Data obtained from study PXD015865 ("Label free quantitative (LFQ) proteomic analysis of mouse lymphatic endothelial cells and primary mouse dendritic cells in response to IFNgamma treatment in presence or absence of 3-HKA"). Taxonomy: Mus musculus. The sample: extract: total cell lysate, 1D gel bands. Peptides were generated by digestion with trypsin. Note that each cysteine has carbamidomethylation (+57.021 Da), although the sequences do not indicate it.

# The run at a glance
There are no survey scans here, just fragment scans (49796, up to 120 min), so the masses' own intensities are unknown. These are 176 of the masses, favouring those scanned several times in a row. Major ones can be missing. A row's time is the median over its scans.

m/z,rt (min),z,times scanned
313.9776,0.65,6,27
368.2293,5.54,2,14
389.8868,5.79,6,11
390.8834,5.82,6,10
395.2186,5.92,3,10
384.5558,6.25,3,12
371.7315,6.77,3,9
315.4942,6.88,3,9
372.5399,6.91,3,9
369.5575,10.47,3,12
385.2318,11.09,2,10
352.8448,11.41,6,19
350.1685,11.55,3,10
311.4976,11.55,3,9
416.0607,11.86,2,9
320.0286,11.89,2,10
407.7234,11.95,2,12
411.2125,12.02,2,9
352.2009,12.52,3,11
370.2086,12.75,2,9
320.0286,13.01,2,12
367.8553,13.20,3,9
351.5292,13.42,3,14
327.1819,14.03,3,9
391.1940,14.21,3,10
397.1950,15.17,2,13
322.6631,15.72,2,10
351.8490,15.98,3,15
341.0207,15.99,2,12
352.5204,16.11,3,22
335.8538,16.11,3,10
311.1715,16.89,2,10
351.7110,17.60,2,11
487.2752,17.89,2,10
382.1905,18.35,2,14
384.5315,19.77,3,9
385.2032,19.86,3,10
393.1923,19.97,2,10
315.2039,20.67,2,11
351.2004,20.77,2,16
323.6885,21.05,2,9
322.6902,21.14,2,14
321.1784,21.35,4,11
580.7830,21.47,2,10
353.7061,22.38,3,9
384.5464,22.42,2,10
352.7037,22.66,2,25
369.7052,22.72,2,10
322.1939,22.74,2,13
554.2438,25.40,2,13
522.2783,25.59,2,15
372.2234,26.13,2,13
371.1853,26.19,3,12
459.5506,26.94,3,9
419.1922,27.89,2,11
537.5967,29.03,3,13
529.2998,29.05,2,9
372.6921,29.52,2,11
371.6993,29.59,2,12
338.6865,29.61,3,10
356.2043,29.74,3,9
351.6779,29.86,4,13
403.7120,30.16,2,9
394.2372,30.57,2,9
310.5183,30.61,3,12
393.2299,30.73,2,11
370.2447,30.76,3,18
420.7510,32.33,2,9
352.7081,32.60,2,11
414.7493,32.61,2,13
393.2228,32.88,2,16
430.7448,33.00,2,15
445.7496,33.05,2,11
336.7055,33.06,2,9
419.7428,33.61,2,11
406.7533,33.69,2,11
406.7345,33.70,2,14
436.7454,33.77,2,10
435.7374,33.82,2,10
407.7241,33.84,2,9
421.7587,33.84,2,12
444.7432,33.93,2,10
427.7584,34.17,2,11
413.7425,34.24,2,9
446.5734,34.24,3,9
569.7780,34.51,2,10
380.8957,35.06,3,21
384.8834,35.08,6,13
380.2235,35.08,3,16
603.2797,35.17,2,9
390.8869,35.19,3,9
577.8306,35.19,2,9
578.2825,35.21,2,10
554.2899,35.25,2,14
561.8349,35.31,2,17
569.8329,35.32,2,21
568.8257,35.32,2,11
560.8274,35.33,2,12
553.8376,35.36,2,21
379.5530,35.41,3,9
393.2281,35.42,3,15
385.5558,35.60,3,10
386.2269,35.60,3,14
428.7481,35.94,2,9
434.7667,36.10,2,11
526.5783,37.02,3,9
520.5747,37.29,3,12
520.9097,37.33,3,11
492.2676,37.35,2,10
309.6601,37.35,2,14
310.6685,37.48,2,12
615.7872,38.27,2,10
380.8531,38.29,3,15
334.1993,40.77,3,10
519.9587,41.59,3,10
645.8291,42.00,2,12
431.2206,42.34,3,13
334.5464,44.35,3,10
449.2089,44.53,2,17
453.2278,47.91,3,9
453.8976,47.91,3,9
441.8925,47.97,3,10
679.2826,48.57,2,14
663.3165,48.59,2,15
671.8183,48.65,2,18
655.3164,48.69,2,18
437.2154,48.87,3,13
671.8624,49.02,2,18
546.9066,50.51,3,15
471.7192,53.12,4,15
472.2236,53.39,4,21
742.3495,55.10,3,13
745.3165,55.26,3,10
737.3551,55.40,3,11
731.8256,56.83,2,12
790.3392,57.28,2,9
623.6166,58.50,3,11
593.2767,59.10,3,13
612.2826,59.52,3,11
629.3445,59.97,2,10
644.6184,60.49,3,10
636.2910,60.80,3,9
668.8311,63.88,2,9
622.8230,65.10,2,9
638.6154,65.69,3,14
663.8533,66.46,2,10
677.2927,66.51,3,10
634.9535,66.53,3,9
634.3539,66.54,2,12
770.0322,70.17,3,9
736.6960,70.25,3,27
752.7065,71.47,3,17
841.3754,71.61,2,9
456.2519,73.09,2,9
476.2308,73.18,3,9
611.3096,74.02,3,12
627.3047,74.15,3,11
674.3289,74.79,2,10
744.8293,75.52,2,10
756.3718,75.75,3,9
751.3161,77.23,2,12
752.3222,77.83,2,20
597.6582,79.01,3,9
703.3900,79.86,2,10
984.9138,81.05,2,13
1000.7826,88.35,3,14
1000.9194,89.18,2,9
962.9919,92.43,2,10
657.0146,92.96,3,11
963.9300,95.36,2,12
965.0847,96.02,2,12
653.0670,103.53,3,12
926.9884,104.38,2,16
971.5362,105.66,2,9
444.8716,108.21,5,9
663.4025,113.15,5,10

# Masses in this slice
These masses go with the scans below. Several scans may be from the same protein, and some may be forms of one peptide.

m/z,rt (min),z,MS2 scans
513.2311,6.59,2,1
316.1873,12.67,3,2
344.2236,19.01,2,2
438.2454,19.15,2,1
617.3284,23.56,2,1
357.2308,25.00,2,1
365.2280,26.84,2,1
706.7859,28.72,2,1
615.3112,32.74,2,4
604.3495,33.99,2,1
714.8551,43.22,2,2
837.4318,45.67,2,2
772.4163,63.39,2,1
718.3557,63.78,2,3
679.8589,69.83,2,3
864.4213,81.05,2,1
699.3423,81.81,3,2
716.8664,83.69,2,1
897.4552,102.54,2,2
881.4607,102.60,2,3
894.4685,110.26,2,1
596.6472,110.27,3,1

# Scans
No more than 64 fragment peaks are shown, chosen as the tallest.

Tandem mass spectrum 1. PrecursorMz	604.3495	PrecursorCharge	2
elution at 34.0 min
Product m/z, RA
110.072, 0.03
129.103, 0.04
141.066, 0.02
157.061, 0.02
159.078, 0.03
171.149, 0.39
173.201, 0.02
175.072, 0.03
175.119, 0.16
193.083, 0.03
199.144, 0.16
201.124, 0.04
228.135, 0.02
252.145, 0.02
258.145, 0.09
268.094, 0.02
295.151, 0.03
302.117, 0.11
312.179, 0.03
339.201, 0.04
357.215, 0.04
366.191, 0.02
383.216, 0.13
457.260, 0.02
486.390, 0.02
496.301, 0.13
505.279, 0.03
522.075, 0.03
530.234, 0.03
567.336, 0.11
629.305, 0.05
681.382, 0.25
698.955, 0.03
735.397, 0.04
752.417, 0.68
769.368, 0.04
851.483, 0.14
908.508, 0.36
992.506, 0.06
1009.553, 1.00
Explained peaks:
175.119  y1
312.179  y2
383.216  y3
496.301  y4
567.336  y5
681.382  y6
752.417  y7
851.483  y8
908.508  y9
1009.553  y10
505.279  y10 2+
199.144  b2
357.215  b4
295.151  y2-NH3
366.191  y3-NH3
735.397  y7-NH3
339.201  b4-H2O
171.149  a2
141.066  internal TG-H2O
159.078  internal TG
201.124  internal VT
228.135  internal GVA
258.145  internal VTG
110.072  imm(H)
Possible sequences: {"VVTGVANALAHR": "very strong"}
From: Hemoglobin fetal subunit beta (P02081, Bos taurus) (or a close relative), a common contaminant

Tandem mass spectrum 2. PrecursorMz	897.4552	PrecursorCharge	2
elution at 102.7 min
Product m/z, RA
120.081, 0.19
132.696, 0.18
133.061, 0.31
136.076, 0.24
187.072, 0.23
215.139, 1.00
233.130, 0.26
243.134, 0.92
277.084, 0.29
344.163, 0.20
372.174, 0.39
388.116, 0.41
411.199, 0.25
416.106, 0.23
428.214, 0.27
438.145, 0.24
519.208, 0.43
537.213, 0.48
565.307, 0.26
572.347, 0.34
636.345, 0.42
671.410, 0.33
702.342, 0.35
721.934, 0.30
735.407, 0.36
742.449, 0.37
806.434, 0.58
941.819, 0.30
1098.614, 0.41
Explained peaks:
565.307  y5
636.345  y6
735.407  y7
806.434  y8
243.134  b2
372.174  b3
519.208  b4
671.410  y7-CH4SO
742.449  y8-CH4SO
1098.614  y11-CH4SO
215.139  a2
277.084  internal EM[Oxidation]
428.214  internal NELA
Possible sequences: {"LEEM[Oxidation]INELAVAM[Oxidation]TAVK": "strong"}
From: Transmembrane emp24 domain-containing protein 2 (Tmed2, Q9R0Q3)

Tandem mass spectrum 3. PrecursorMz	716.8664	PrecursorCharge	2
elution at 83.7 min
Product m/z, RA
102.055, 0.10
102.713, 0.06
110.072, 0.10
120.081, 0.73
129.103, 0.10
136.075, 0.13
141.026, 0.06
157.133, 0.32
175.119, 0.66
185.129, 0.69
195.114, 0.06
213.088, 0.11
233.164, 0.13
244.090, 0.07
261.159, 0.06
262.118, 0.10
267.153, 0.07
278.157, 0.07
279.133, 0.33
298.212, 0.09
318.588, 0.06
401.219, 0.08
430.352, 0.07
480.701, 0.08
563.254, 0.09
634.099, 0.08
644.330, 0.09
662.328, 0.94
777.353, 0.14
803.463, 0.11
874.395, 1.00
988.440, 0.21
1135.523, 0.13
Explained peaks:
175.119  y1
563.254  y4
662.328  y5
777.353  y6
874.395  y7
988.440  y8
1135.523  y9
185.129  b2
298.212  b3
157.133  a2
213.088  internal PD
233.164  internal LF-CO
261.159  internal LF
262.118  internal FN
120.081  imm(F)
Possible sequences: {"LALFNPDVSWDR": "very strong"}
From: Cytochrome c oxidase subunit NDUFA4 (Ndufa4, Q62425)

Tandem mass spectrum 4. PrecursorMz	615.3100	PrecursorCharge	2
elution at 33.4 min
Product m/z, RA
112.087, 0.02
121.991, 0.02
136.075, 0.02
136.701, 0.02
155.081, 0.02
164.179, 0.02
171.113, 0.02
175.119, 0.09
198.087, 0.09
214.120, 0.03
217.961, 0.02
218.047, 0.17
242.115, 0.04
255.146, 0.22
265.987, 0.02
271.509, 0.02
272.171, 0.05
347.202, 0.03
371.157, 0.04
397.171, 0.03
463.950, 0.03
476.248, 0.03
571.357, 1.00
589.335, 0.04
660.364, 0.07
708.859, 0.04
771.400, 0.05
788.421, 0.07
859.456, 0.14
Explained peaks:
175.119  y1
272.171  y2
771.400  y6
255.146  y2-NH3
112.087  imm(R-NH3)
Possible sequences: {"CPLSLRDDPR selected as M+1": "very weak"}

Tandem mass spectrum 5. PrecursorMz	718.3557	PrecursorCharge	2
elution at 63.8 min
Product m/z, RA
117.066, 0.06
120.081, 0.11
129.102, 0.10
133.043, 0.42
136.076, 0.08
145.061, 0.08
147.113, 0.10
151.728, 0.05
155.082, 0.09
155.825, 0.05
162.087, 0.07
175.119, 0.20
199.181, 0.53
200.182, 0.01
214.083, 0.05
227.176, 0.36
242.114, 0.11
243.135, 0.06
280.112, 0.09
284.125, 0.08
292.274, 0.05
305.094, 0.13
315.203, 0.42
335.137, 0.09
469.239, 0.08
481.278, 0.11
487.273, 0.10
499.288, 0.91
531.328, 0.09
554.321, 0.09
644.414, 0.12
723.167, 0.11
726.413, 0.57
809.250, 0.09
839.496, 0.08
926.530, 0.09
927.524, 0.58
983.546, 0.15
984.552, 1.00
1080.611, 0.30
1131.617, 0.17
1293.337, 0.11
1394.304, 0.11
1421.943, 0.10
Explained peaks:
175.119  y1
531.328  y5
644.414  y6
927.524  y9
984.552  y10
1131.617  y11
145.061  b2
305.094  b3
117.066  a2
284.125  internal PGE
120.081  imm(F)
133.043  imm(C(cam))
Possible sequences: {"SGCFGPGELALATR": "very strong"}
From: Tumor necrosis factor alpha-induced protein 8-like protein 2 (Tnfaip8l2, Q9D8Y7)
Apparently also in the isolation window: LLEPGSLGGIPSPAK/2 at m/z 718.41, with y1 147.113, b2 227.176, y3 315.203, y5 499.288, y8 726.413, y9 839.496, y10 926.530, y12 1080.611

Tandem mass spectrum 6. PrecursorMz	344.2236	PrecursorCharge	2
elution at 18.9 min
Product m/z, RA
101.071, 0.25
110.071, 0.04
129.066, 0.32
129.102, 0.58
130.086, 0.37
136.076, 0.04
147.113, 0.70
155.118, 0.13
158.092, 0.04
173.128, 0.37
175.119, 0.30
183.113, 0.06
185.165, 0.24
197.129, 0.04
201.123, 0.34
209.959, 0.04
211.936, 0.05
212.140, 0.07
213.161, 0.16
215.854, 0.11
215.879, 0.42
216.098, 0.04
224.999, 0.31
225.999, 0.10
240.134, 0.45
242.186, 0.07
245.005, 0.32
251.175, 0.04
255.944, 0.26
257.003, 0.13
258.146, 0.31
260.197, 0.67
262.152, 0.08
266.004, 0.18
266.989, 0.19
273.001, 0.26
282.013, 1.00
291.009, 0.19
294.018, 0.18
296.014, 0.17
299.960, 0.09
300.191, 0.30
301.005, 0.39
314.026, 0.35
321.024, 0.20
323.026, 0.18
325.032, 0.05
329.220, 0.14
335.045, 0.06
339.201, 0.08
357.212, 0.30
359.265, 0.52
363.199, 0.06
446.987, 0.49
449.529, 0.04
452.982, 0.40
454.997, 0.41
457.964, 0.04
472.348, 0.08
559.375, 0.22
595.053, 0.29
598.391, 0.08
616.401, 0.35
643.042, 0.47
Explained peaks:
147.113  y1
260.197  y2
359.265  y3
472.348  y4
559.375  y5
616.401  y6
129.066  b2
216.098  b3
129.102  y1-H2O
130.086  y1-NH3
242.186  y2-H2O
598.391  y6-H2O
300.191  y6-NH3 2+
101.071  a2
240.134  internal GSI-H2O
258.146  internal GSI
357.212  internal GSIV
Possible sequences: {"AGSIVLK": "very strong"}
From: Actin-related protein 2/3 complex subunit 5 (Arpc5, Q9CPW4)

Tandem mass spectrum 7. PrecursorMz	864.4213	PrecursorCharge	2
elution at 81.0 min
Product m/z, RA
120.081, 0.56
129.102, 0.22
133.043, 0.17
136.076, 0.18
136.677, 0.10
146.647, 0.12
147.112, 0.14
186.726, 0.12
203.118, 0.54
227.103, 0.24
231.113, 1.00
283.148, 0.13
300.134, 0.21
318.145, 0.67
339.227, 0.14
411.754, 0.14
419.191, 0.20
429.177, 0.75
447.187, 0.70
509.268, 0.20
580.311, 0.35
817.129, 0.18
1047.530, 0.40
Explained peaks:
147.112  y1
509.268  y4
580.311  y5
1047.530  y9
231.113  b2
318.145  b3
447.187  b4
129.102  y1-H2O
300.134  b3-H2O
429.177  b4-H2O
203.118  a2
419.191  a4
227.103  internal PE
120.081  imm(F)
Possible sequences: {"[Delta:H(2)C(2)]-FGSEFSPELQASFQK": "strong"}
From: Hemoglobin fetal subunit beta (P02081, Bos taurus) (or a close relative), a common contaminant

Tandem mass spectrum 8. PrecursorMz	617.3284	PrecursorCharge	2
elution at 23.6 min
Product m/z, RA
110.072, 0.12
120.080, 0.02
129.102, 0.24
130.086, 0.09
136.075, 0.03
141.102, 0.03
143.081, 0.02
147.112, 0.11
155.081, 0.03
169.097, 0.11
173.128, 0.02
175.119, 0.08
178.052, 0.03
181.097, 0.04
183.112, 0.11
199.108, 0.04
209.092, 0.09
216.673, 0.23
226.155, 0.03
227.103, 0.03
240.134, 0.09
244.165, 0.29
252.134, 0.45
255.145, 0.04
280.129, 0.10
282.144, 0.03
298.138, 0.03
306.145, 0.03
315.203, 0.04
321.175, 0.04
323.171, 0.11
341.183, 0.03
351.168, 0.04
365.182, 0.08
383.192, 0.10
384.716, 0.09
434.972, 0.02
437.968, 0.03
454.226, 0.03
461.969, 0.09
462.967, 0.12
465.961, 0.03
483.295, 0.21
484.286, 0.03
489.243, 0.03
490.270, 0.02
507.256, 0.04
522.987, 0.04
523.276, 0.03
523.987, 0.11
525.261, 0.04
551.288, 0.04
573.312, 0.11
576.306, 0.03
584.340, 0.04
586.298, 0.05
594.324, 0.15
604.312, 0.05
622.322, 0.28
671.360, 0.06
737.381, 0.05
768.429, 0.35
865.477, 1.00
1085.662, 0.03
Explained peaks:
147.112  y1
244.165  y2
315.203  y3
483.295  y5
584.340  y6
768.429  y8
384.716  y8 2+
865.477  y9
227.103  b2
298.138  b3
129.102  y1-H2O
130.086  y1-NH3
226.155  y2-H2O
209.092  b2-H2O
280.129  b3-H2O
351.168  b4-H2O
199.108  a2
141.102  internal PA-CO
143.081  internal AA
169.097  internal PA
240.134  internal PAA
282.144  internal PPS
341.183  internal TPAA
383.192  internal PPST
Possible sequences: {"EPAAPPSTPAAPK": "very strong"}
From: Reticulon-4 (Rtn4, Q99P72)

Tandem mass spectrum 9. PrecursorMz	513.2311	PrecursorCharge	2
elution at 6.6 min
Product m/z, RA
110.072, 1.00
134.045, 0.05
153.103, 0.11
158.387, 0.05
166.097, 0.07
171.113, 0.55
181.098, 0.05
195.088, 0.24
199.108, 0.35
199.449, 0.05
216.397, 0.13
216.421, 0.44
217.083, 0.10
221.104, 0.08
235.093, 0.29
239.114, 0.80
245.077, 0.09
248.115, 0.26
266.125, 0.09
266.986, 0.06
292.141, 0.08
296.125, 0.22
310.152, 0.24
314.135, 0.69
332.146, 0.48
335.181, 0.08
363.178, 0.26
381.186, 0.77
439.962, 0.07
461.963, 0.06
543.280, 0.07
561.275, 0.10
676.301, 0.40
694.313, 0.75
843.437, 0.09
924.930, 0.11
Explained peaks:
134.045  y1
235.093  y2
332.146  y3
239.114  b2
310.152  b3
381.186  b4
694.313  b7
217.083  y2-H2O
314.135  y3-H2O
221.104  b2-H2O
292.141  b3-H2O
363.178  b4-H2O
561.275  b6-H2O
676.301  b7-H2O
171.113  internal PT-CO
181.098  internal PT-H2O
199.108  internal PT
110.072  imm(H)
Possible sequences: {"HTAAPTDPTD": "very strong"}
From: Proteolipid protein 2 (Plp2, Q9R1Q7)

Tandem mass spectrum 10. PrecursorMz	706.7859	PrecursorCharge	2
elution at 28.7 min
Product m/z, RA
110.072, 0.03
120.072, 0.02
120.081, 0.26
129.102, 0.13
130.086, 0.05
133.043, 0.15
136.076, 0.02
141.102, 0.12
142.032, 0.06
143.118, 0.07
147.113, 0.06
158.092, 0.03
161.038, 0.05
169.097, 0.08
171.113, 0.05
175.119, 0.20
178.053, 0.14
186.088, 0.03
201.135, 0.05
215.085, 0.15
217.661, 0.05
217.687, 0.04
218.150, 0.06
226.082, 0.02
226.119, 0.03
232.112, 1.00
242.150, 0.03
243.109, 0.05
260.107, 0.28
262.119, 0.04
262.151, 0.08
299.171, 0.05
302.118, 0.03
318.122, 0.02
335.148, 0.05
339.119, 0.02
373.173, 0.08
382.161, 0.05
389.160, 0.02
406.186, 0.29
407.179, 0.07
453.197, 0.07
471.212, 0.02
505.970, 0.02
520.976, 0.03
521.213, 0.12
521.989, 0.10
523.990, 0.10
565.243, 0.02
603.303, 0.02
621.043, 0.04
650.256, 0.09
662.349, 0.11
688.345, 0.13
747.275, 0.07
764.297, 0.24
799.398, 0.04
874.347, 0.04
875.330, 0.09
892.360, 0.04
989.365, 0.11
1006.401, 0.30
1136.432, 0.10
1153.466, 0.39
Explained peaks:
175.119  y1
335.148  y2
406.186  y3
650.256  y5
764.297  y6
1006.401  y8
1153.466  y9
260.107  b2
407.179  b3
521.213  b4
892.360  b7
158.092  y1-NH3
318.122  y2-NH3
747.275  y6-NH3
1136.432  y9-NH3
389.160  b3-H2O
874.347  b7-H2O
875.330  b7-NH3
989.365  b8-H2O
133.043  a1
232.112  a2
243.109  internal NQ
262.119  internal FN
120.081  imm(F)
Possible sequences: {"CVFNQNEDACR": "very strong"}
From: Synaptogyrin-2 (Syngr2, O55101)

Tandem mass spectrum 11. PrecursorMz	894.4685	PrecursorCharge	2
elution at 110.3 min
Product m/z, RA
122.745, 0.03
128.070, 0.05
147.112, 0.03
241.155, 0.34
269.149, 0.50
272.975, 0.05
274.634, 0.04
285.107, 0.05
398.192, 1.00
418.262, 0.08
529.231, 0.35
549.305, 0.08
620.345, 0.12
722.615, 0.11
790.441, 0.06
Explained peaks:
147.112  y1
418.262  y4
549.305  y5
620.345  y6
790.441  y8
269.149  b2
398.192  b3
529.231  b4
241.155  a2
Possible sequences: {"[Delta:H(2)C(2)]-LEEMINELAVAMTAVK": "strong"}
From: Transmembrane emp24 domain-containing protein 2 (Tmed2, Q9R0Q3)

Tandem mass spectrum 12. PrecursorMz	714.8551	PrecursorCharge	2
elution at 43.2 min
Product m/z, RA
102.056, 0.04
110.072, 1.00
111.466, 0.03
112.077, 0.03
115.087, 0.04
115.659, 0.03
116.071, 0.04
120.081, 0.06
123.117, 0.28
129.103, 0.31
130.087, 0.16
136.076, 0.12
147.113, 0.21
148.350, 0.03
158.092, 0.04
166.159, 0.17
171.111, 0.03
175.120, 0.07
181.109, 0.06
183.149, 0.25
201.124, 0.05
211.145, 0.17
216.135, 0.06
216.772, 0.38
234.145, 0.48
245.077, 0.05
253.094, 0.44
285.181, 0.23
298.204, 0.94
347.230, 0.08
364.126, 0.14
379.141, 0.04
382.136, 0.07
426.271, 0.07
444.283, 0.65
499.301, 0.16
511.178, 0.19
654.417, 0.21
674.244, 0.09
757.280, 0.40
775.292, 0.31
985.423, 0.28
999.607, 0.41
Explained peaks:
147.113  y1
234.145  y2
347.230  y3
444.283  y4
654.417  y6
253.094  b2
382.136  b3
511.178  b4
674.244  b5
775.292  b6
985.423  b8
129.103  y1-H2O
130.087  y1-NH3
216.135  y2-H2O
426.271  y4-H2O
364.126  b3-H2O
757.280  b6-H2O
379.141  b6-H2O 2+
183.149  internal PL-CO
201.124  internal LS
211.145  internal PL
245.077  internal DE
102.056  imm(E)
110.072  imm(H)
136.076  imm(Y)
Possible sequences: {"HDEEYTPLPLSK": "very strong"}
From: Phospholipase A and acyltransferase 3 (Plaat3, Q8R3U1)

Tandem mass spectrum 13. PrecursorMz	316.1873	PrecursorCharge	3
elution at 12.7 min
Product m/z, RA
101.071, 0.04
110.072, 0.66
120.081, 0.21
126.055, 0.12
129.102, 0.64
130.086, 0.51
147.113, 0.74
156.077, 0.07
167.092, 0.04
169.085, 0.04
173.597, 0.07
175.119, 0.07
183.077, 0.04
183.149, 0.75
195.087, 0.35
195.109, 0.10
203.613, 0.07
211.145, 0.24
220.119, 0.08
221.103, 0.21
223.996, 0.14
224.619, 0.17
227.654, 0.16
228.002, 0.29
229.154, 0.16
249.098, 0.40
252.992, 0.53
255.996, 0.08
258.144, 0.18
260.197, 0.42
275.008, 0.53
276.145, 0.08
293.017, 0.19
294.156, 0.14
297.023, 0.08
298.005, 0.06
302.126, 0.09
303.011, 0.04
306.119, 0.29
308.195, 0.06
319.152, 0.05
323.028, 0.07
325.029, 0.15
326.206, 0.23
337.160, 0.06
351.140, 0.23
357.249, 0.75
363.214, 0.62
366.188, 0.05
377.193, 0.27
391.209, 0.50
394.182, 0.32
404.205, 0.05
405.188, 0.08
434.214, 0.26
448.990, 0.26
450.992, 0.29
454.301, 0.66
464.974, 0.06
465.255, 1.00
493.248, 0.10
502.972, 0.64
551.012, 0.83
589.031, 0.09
Explained peaks:
147.113  y1
260.197  y2
357.249  y3
454.301  y4
227.654  y4 2+
337.160  b3
169.085  b3 2+
394.182  b4
493.248  b5
129.102  y1-H2O
130.086  y1-NH3
183.077  b2-NH3
319.152  b3-H2O
366.188  a4
465.255  a5
294.156  internal HGV
308.195  internal PPL
391.209  internal HGVP
101.071  imm(Q)
110.072  imm(H)
Possible sequences: {"AQHGVPPLK": "very strong"}
From: Golgi-associated plant pathogenesis-related protein 1 (Glipr2, Q9CYL5)

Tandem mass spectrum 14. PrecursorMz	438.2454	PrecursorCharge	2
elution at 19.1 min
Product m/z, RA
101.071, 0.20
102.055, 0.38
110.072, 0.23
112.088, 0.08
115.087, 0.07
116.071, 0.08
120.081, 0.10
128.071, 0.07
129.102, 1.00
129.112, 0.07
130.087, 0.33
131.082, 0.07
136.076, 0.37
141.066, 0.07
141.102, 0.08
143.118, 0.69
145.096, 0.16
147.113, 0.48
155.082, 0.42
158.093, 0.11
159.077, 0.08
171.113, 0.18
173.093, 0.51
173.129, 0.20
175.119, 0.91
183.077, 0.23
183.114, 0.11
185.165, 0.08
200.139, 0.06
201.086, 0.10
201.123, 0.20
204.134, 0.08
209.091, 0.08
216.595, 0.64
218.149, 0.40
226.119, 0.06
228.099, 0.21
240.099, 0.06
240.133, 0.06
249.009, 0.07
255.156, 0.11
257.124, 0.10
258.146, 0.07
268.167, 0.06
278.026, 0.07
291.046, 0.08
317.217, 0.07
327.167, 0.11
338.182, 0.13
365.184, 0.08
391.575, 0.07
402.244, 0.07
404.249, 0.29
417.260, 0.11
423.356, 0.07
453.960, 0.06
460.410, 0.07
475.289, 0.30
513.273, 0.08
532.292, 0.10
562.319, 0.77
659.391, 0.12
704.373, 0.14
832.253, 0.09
Explained peaks: no ion series assigned
Possible sequences: no confident match

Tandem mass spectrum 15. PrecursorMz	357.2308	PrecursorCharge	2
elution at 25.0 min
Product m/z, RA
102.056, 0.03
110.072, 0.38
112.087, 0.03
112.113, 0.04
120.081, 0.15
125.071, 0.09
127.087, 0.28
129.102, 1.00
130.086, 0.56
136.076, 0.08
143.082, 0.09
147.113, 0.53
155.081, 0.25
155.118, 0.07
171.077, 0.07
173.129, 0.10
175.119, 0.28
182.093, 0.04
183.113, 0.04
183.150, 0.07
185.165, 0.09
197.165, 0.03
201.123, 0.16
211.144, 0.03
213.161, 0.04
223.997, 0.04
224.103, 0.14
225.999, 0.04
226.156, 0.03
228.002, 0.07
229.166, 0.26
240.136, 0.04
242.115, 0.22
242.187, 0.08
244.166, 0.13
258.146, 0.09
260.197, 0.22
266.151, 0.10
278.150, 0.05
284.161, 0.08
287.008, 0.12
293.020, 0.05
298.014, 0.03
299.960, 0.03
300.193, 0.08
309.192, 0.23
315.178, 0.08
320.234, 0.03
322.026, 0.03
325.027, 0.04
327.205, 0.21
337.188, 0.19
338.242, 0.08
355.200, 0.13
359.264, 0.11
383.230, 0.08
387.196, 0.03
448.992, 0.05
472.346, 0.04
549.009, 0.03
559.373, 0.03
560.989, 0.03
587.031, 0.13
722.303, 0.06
Relative to scan 6, the neutral mass is about 26.01 Da heavier. Recurring here: scan 6's y1, y2, y3, y4 and y5. Moved by the same mass: that scan's b2 to 155.081, b3 to 242.115.
Explained peaks:
147.113  y1
260.197  y2
359.264  y3
472.346  y4
559.373  y5
155.081  b2
242.115  b3
355.200  b4
129.102  y1-H2O
130.086  y1-NH3
242.187  y2-H2O
300.193  y6-NH3 2+
224.103  b3-H2O
337.188  b4-H2O
127.087  a2
327.205  a4
240.136  internal GSI-H2O
258.146  internal GSI
Possible sequences: {"[Delta:H(2)C(2)]-AGSIVLK": "strong", "PGSIVIK": "very weak"}
From: Actin-related protein 2/3 complex subunit 5 (Arpc5, Q9CPW4)

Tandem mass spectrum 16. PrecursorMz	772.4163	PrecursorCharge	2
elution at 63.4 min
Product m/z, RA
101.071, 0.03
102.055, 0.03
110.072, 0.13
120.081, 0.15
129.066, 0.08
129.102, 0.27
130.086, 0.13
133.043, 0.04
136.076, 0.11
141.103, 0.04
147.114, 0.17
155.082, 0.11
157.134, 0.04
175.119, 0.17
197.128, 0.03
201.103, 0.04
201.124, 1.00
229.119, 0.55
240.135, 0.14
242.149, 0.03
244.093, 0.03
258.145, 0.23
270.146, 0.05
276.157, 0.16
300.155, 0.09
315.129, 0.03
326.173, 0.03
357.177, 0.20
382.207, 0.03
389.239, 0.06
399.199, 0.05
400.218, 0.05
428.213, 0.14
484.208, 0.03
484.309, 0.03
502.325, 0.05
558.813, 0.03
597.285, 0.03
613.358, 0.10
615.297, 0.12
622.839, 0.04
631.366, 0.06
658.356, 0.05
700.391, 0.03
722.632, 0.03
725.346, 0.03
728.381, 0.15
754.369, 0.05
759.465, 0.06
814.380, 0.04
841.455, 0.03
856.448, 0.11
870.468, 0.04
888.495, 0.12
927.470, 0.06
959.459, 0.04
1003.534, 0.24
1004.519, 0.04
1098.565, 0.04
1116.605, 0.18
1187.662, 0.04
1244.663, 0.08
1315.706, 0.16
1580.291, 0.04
Explained peaks:
147.114  y1
276.157  y2
389.239  y3
502.325  y4
631.366  y5
759.465  y6
888.495  y7
1003.534  y8
1116.605  y9
558.813  y9 2+
1187.662  y10
1244.663  y11
622.839  y11 2+
1315.706  y12
658.356  y12 2+
229.119  b2
300.155  b3
357.177  b4
428.213  b5
129.102  y1-H2O
130.086  y1-NH3
258.145  y2-H2O
484.309  y4-H2O
613.358  y5-H2O
201.124  a2
400.218  a5
101.071  internal AG-CO
129.066  internal AG
242.149  internal LAG
102.055  imm(E)
Possible sequences: {"DLAGALDEKELIEK": "very strong"}
From: ADP-ribosylation factor-like protein 8A (Arl8a, Q8VEH3)

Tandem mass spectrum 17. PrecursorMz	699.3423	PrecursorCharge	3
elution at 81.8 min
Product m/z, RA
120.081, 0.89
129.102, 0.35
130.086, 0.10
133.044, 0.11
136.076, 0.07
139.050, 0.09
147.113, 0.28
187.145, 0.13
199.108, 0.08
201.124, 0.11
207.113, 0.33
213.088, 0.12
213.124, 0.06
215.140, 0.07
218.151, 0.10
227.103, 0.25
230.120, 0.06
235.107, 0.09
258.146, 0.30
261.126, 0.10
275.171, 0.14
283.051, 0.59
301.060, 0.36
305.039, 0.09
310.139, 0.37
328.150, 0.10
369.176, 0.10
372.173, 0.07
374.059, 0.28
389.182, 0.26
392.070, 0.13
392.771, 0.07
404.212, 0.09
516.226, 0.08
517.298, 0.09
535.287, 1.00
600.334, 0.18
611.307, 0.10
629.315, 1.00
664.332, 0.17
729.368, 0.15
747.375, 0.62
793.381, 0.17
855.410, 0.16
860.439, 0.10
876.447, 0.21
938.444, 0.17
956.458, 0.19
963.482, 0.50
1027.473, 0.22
Explained peaks:
147.113  y1
218.151  y2
404.212  y4
517.298  y5
664.332  y6
793.381  y7
1027.473  y9
258.146  b2
516.226  b4
629.315  b5
855.410  b7
956.458  b8
129.102  y1-H2O
130.086  y1-NH3
201.124  y2-NH3
600.334  y6-CH4SO
876.447  y8-CH4SO
963.482  y9-CH4SO
369.176  b3-H2O
611.307  b5-H2O
938.444  b8-H2O
310.139  internal PET-H2O
328.150  internal PET
120.081  imm(F)
Possible sequences: {"KEEEIPETISFEM[Oxidation]LDAAK": "very strong"}
From: Protein FAM162A (Fam162a, Q9D6U8)

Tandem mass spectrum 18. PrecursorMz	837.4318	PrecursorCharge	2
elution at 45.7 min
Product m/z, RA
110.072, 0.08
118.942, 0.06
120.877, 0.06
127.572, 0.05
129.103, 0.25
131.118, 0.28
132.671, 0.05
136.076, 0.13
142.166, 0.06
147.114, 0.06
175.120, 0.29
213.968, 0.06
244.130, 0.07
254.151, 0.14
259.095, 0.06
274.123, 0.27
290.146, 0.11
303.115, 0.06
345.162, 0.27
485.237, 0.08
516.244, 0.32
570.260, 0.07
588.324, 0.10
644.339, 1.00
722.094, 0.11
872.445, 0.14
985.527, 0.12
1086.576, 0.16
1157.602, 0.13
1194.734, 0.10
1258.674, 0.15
Explained peaks:
175.120  y1
290.146  y2
516.244  y4
644.339  y5
872.445  y7
985.527  y8
1086.576  y9
1157.602  y10
1258.674  y11
274.123  b2
345.162  b3
570.260  b6-H2O
244.130  internal DK
303.115  internal CAA
Possible sequences: {"LCAATATILDKPEDR": "very strong"}
From: D-dopachrome decarboxylase (Ddt, O35215)

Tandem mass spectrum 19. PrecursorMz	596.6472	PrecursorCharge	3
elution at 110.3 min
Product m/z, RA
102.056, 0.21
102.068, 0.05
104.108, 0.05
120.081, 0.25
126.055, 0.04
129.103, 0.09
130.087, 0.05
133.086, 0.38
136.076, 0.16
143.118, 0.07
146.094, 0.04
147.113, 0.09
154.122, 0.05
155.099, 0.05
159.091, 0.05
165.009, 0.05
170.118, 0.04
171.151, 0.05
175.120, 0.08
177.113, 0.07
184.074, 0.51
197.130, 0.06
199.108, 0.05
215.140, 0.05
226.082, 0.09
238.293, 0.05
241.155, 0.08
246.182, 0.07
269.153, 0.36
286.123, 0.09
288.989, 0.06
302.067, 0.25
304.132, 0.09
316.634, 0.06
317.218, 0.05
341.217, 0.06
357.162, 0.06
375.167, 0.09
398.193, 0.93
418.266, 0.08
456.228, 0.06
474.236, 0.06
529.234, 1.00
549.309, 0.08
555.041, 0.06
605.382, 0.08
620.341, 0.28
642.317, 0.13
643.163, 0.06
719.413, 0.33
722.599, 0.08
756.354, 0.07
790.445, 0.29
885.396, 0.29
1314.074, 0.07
The same neutral mass as scan 11, at another charge and at about the same time. Shared peaks include that scan's b2, b3, b4, y1, y4, y5, y6 and y8.
Explained peaks:
147.113  y1
246.182  y2
317.218  y3
418.266  y4
549.309  y5
620.341  y6
719.413  y7
790.445  y8
269.153  b2
398.193  b3
529.234  b4
642.317  b5
756.354  b6
885.396  b7
129.103  y1-H2O
130.087  y1-NH3
241.155  a2
286.123  internal AMT-H2O
304.132  internal AMT
375.167  internal AMTA
102.056  imm(E)
Possible sequences: {"[Delta:H(2)C(2)]-LEEMINELAVAMTAVK": "strong"}
From: Transmembrane emp24 domain-containing protein 2 (Tmed2, Q9R0Q3)

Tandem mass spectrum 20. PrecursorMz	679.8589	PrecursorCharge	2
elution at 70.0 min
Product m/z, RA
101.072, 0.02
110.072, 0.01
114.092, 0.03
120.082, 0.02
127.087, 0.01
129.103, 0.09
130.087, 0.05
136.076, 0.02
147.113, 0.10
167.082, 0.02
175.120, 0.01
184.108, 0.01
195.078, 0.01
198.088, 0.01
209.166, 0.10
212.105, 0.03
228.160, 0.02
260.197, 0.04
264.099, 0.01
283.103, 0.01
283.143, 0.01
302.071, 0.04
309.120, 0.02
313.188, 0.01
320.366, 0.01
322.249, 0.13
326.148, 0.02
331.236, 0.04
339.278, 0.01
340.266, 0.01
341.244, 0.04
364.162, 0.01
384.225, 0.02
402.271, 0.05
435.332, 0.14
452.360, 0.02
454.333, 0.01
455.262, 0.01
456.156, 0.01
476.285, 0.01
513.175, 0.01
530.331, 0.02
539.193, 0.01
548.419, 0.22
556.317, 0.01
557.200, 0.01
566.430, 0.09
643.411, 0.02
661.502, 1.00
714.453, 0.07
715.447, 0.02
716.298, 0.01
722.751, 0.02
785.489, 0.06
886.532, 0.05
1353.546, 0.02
Explained peaks:
147.113  y1
260.197  y2
331.236  y3
402.271  y4
530.331  y5
643.411  y6
714.453  y7
785.489  y8
886.532  y9
212.105  b2
326.148  b3
716.298  b7
129.103  y1-H2O
130.087  y1-NH3
195.078  b2-NH3
309.120  b3-NH3
456.156  b4-NH3
557.200  b5-NH3
127.087  a1
184.108  a2
313.188  internal ALQ
384.225  internal AALQ
101.072  imm(Q)
Possible sequences: {"[Delta:H(2)C(2)]-QGNM[Oxidation]TAALQAALK": "moderate"}
From: Actin-related protein 2/3 complex subunit 5 (Arpc5, Q9CPW4), if the peptide is right

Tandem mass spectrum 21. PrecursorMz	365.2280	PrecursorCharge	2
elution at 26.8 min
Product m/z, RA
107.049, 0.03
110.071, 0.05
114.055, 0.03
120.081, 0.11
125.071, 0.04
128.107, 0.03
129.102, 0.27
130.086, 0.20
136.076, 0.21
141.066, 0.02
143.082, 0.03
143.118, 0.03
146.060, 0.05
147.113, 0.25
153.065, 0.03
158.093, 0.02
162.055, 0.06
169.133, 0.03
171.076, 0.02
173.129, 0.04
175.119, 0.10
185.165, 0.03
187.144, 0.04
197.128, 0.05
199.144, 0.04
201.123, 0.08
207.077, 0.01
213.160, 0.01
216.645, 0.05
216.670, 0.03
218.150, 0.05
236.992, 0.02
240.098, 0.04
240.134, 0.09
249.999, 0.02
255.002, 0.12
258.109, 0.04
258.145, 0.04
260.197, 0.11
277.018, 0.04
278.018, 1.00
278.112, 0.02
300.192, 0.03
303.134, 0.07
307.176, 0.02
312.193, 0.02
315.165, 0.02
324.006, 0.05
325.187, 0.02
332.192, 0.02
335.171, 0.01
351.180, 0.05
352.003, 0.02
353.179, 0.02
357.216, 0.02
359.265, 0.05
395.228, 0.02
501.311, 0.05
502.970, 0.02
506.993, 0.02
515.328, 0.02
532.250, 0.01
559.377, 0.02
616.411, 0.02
Compared with scan 6, this peptide measures about 42.01 Da heavier. The peaks in common include that scan's y1, y2, y3, y5 and y6. Shifted by that mass: that scan's b2 to 171.076, b3 to 258.109.
Explained peaks:
147.113  y1
260.197  y2
359.265  y3
559.377  y5
616.411  y6
114.055  b1
171.076  b2
258.109  b3
129.102  y1-H2O
130.086  y1-NH3
300.192  y6-NH3 2+
153.065  b2-H2O
240.098  b3-H2O
353.179  b4-H2O
143.082  a2
240.134  internal GSI-H2O
258.145  internal GSI
357.216  internal GSIV
Possible sequences: {"[Acetyl]-AGSIVLK": "strong"}
From: Actin-related protein 2/3 complex subunit 5 (Arpc5, Q9CPW4)

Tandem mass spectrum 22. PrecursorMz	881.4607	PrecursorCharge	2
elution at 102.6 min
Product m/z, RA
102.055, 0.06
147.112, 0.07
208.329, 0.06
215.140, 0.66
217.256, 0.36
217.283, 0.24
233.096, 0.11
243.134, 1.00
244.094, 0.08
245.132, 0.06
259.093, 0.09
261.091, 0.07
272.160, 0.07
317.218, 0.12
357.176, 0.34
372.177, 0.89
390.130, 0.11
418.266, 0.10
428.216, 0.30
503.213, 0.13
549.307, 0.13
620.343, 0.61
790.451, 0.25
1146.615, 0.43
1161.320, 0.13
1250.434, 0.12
Compared with scan 19, the neutral mass is about 26.01 Da lighter. Shared peaks include that scan's y1, y3, y4, y5, y6 and y8. Shifted by that mass: that scan's b2 to 243.134, b3 to 372.177, b4 to 503.213.
Explained peaks:
147.112  y1
317.218  y3
418.266  y4
549.307  y5
620.343  y6
790.451  y8
1146.615  y11
243.134  b2
372.177  b3
503.213  b4
215.140  a2
233.096  internal MT
244.094  internal NE
245.132  internal MI
259.093  internal EE
261.091  internal EM
272.160  internal TAV
357.176  internal INE
390.130  internal EEM
428.216  internal NELA
102.055  imm(E)
Possible sequences: {"LEEMINELAVAMTAVK": "very strong"}
From: Transmembrane emp24 domain-containing protein 2 (Tmed2, Q9R0Q3)

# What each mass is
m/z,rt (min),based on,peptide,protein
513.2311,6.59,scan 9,HTAAPTDPTD,Plp2
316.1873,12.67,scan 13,AQHGVPPLK,Glipr2
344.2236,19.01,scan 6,AGSIVLK,Arpc5
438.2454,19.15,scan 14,not assigned,-
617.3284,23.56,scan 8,EPAAPPSTPAAPK,Rtn4
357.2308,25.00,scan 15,[Delta:H(2)C(2)]-AGSIVLK,Arpc5
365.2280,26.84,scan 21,[Acetyl]-AGSIVLK,Arpc5
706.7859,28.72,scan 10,CVFNQNEDACR,Syngr2
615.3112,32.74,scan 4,CPLSLRDDPR selected as M+1 (only a guess),-
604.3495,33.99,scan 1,VVTGVANALAHR,"Hemoglobin fetal subunit beta (P02081) of Bos taurus (or a close relative), a contaminant"
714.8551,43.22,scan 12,HDEEYTPLPLSK,Plaat3
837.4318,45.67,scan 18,LCAATATILDKPEDR,Ddt
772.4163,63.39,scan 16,DLAGALDEKELIEK,Arl8a
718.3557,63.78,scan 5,SGCFGPGELALATR,Tnfaip8l2
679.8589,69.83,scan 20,[Delta:H(2)C(2)]-QGNM[Oxidation]TAALQAALK (uncertain),"Arpc5, if the peptide is right"
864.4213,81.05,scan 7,[Delta:H(2)C(2)]-FGSEFSPELQASFQK,"Hemoglobin fetal subunit beta (P02081) of Bos taurus (or a close relative), a contaminant"
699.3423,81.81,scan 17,KEEEIPETISFEM[Oxidation]LDAAK,Fam162a
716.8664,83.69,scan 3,LALFNPDVSWDR,Ndufa4
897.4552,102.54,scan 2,LEEM[Oxidation]INELAVAM[Oxidation]TAVK,Tmed2
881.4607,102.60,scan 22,LEEMINELAVAMTAVK,Tmed2
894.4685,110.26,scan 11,[Delta:H(2)C(2)]-LEEMINELAVAMTAVK,Tmed2
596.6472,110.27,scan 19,[Delta:H(2)C(2)]-LEEMINELAVAMTAVK,Tmed2

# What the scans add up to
- Scans 1 and 7: 2 peptides of Hemoglobin fetal subunit beta (P02081, Bos taurus), a common contaminant. These scans cover residues 117-143 of its 145 residues.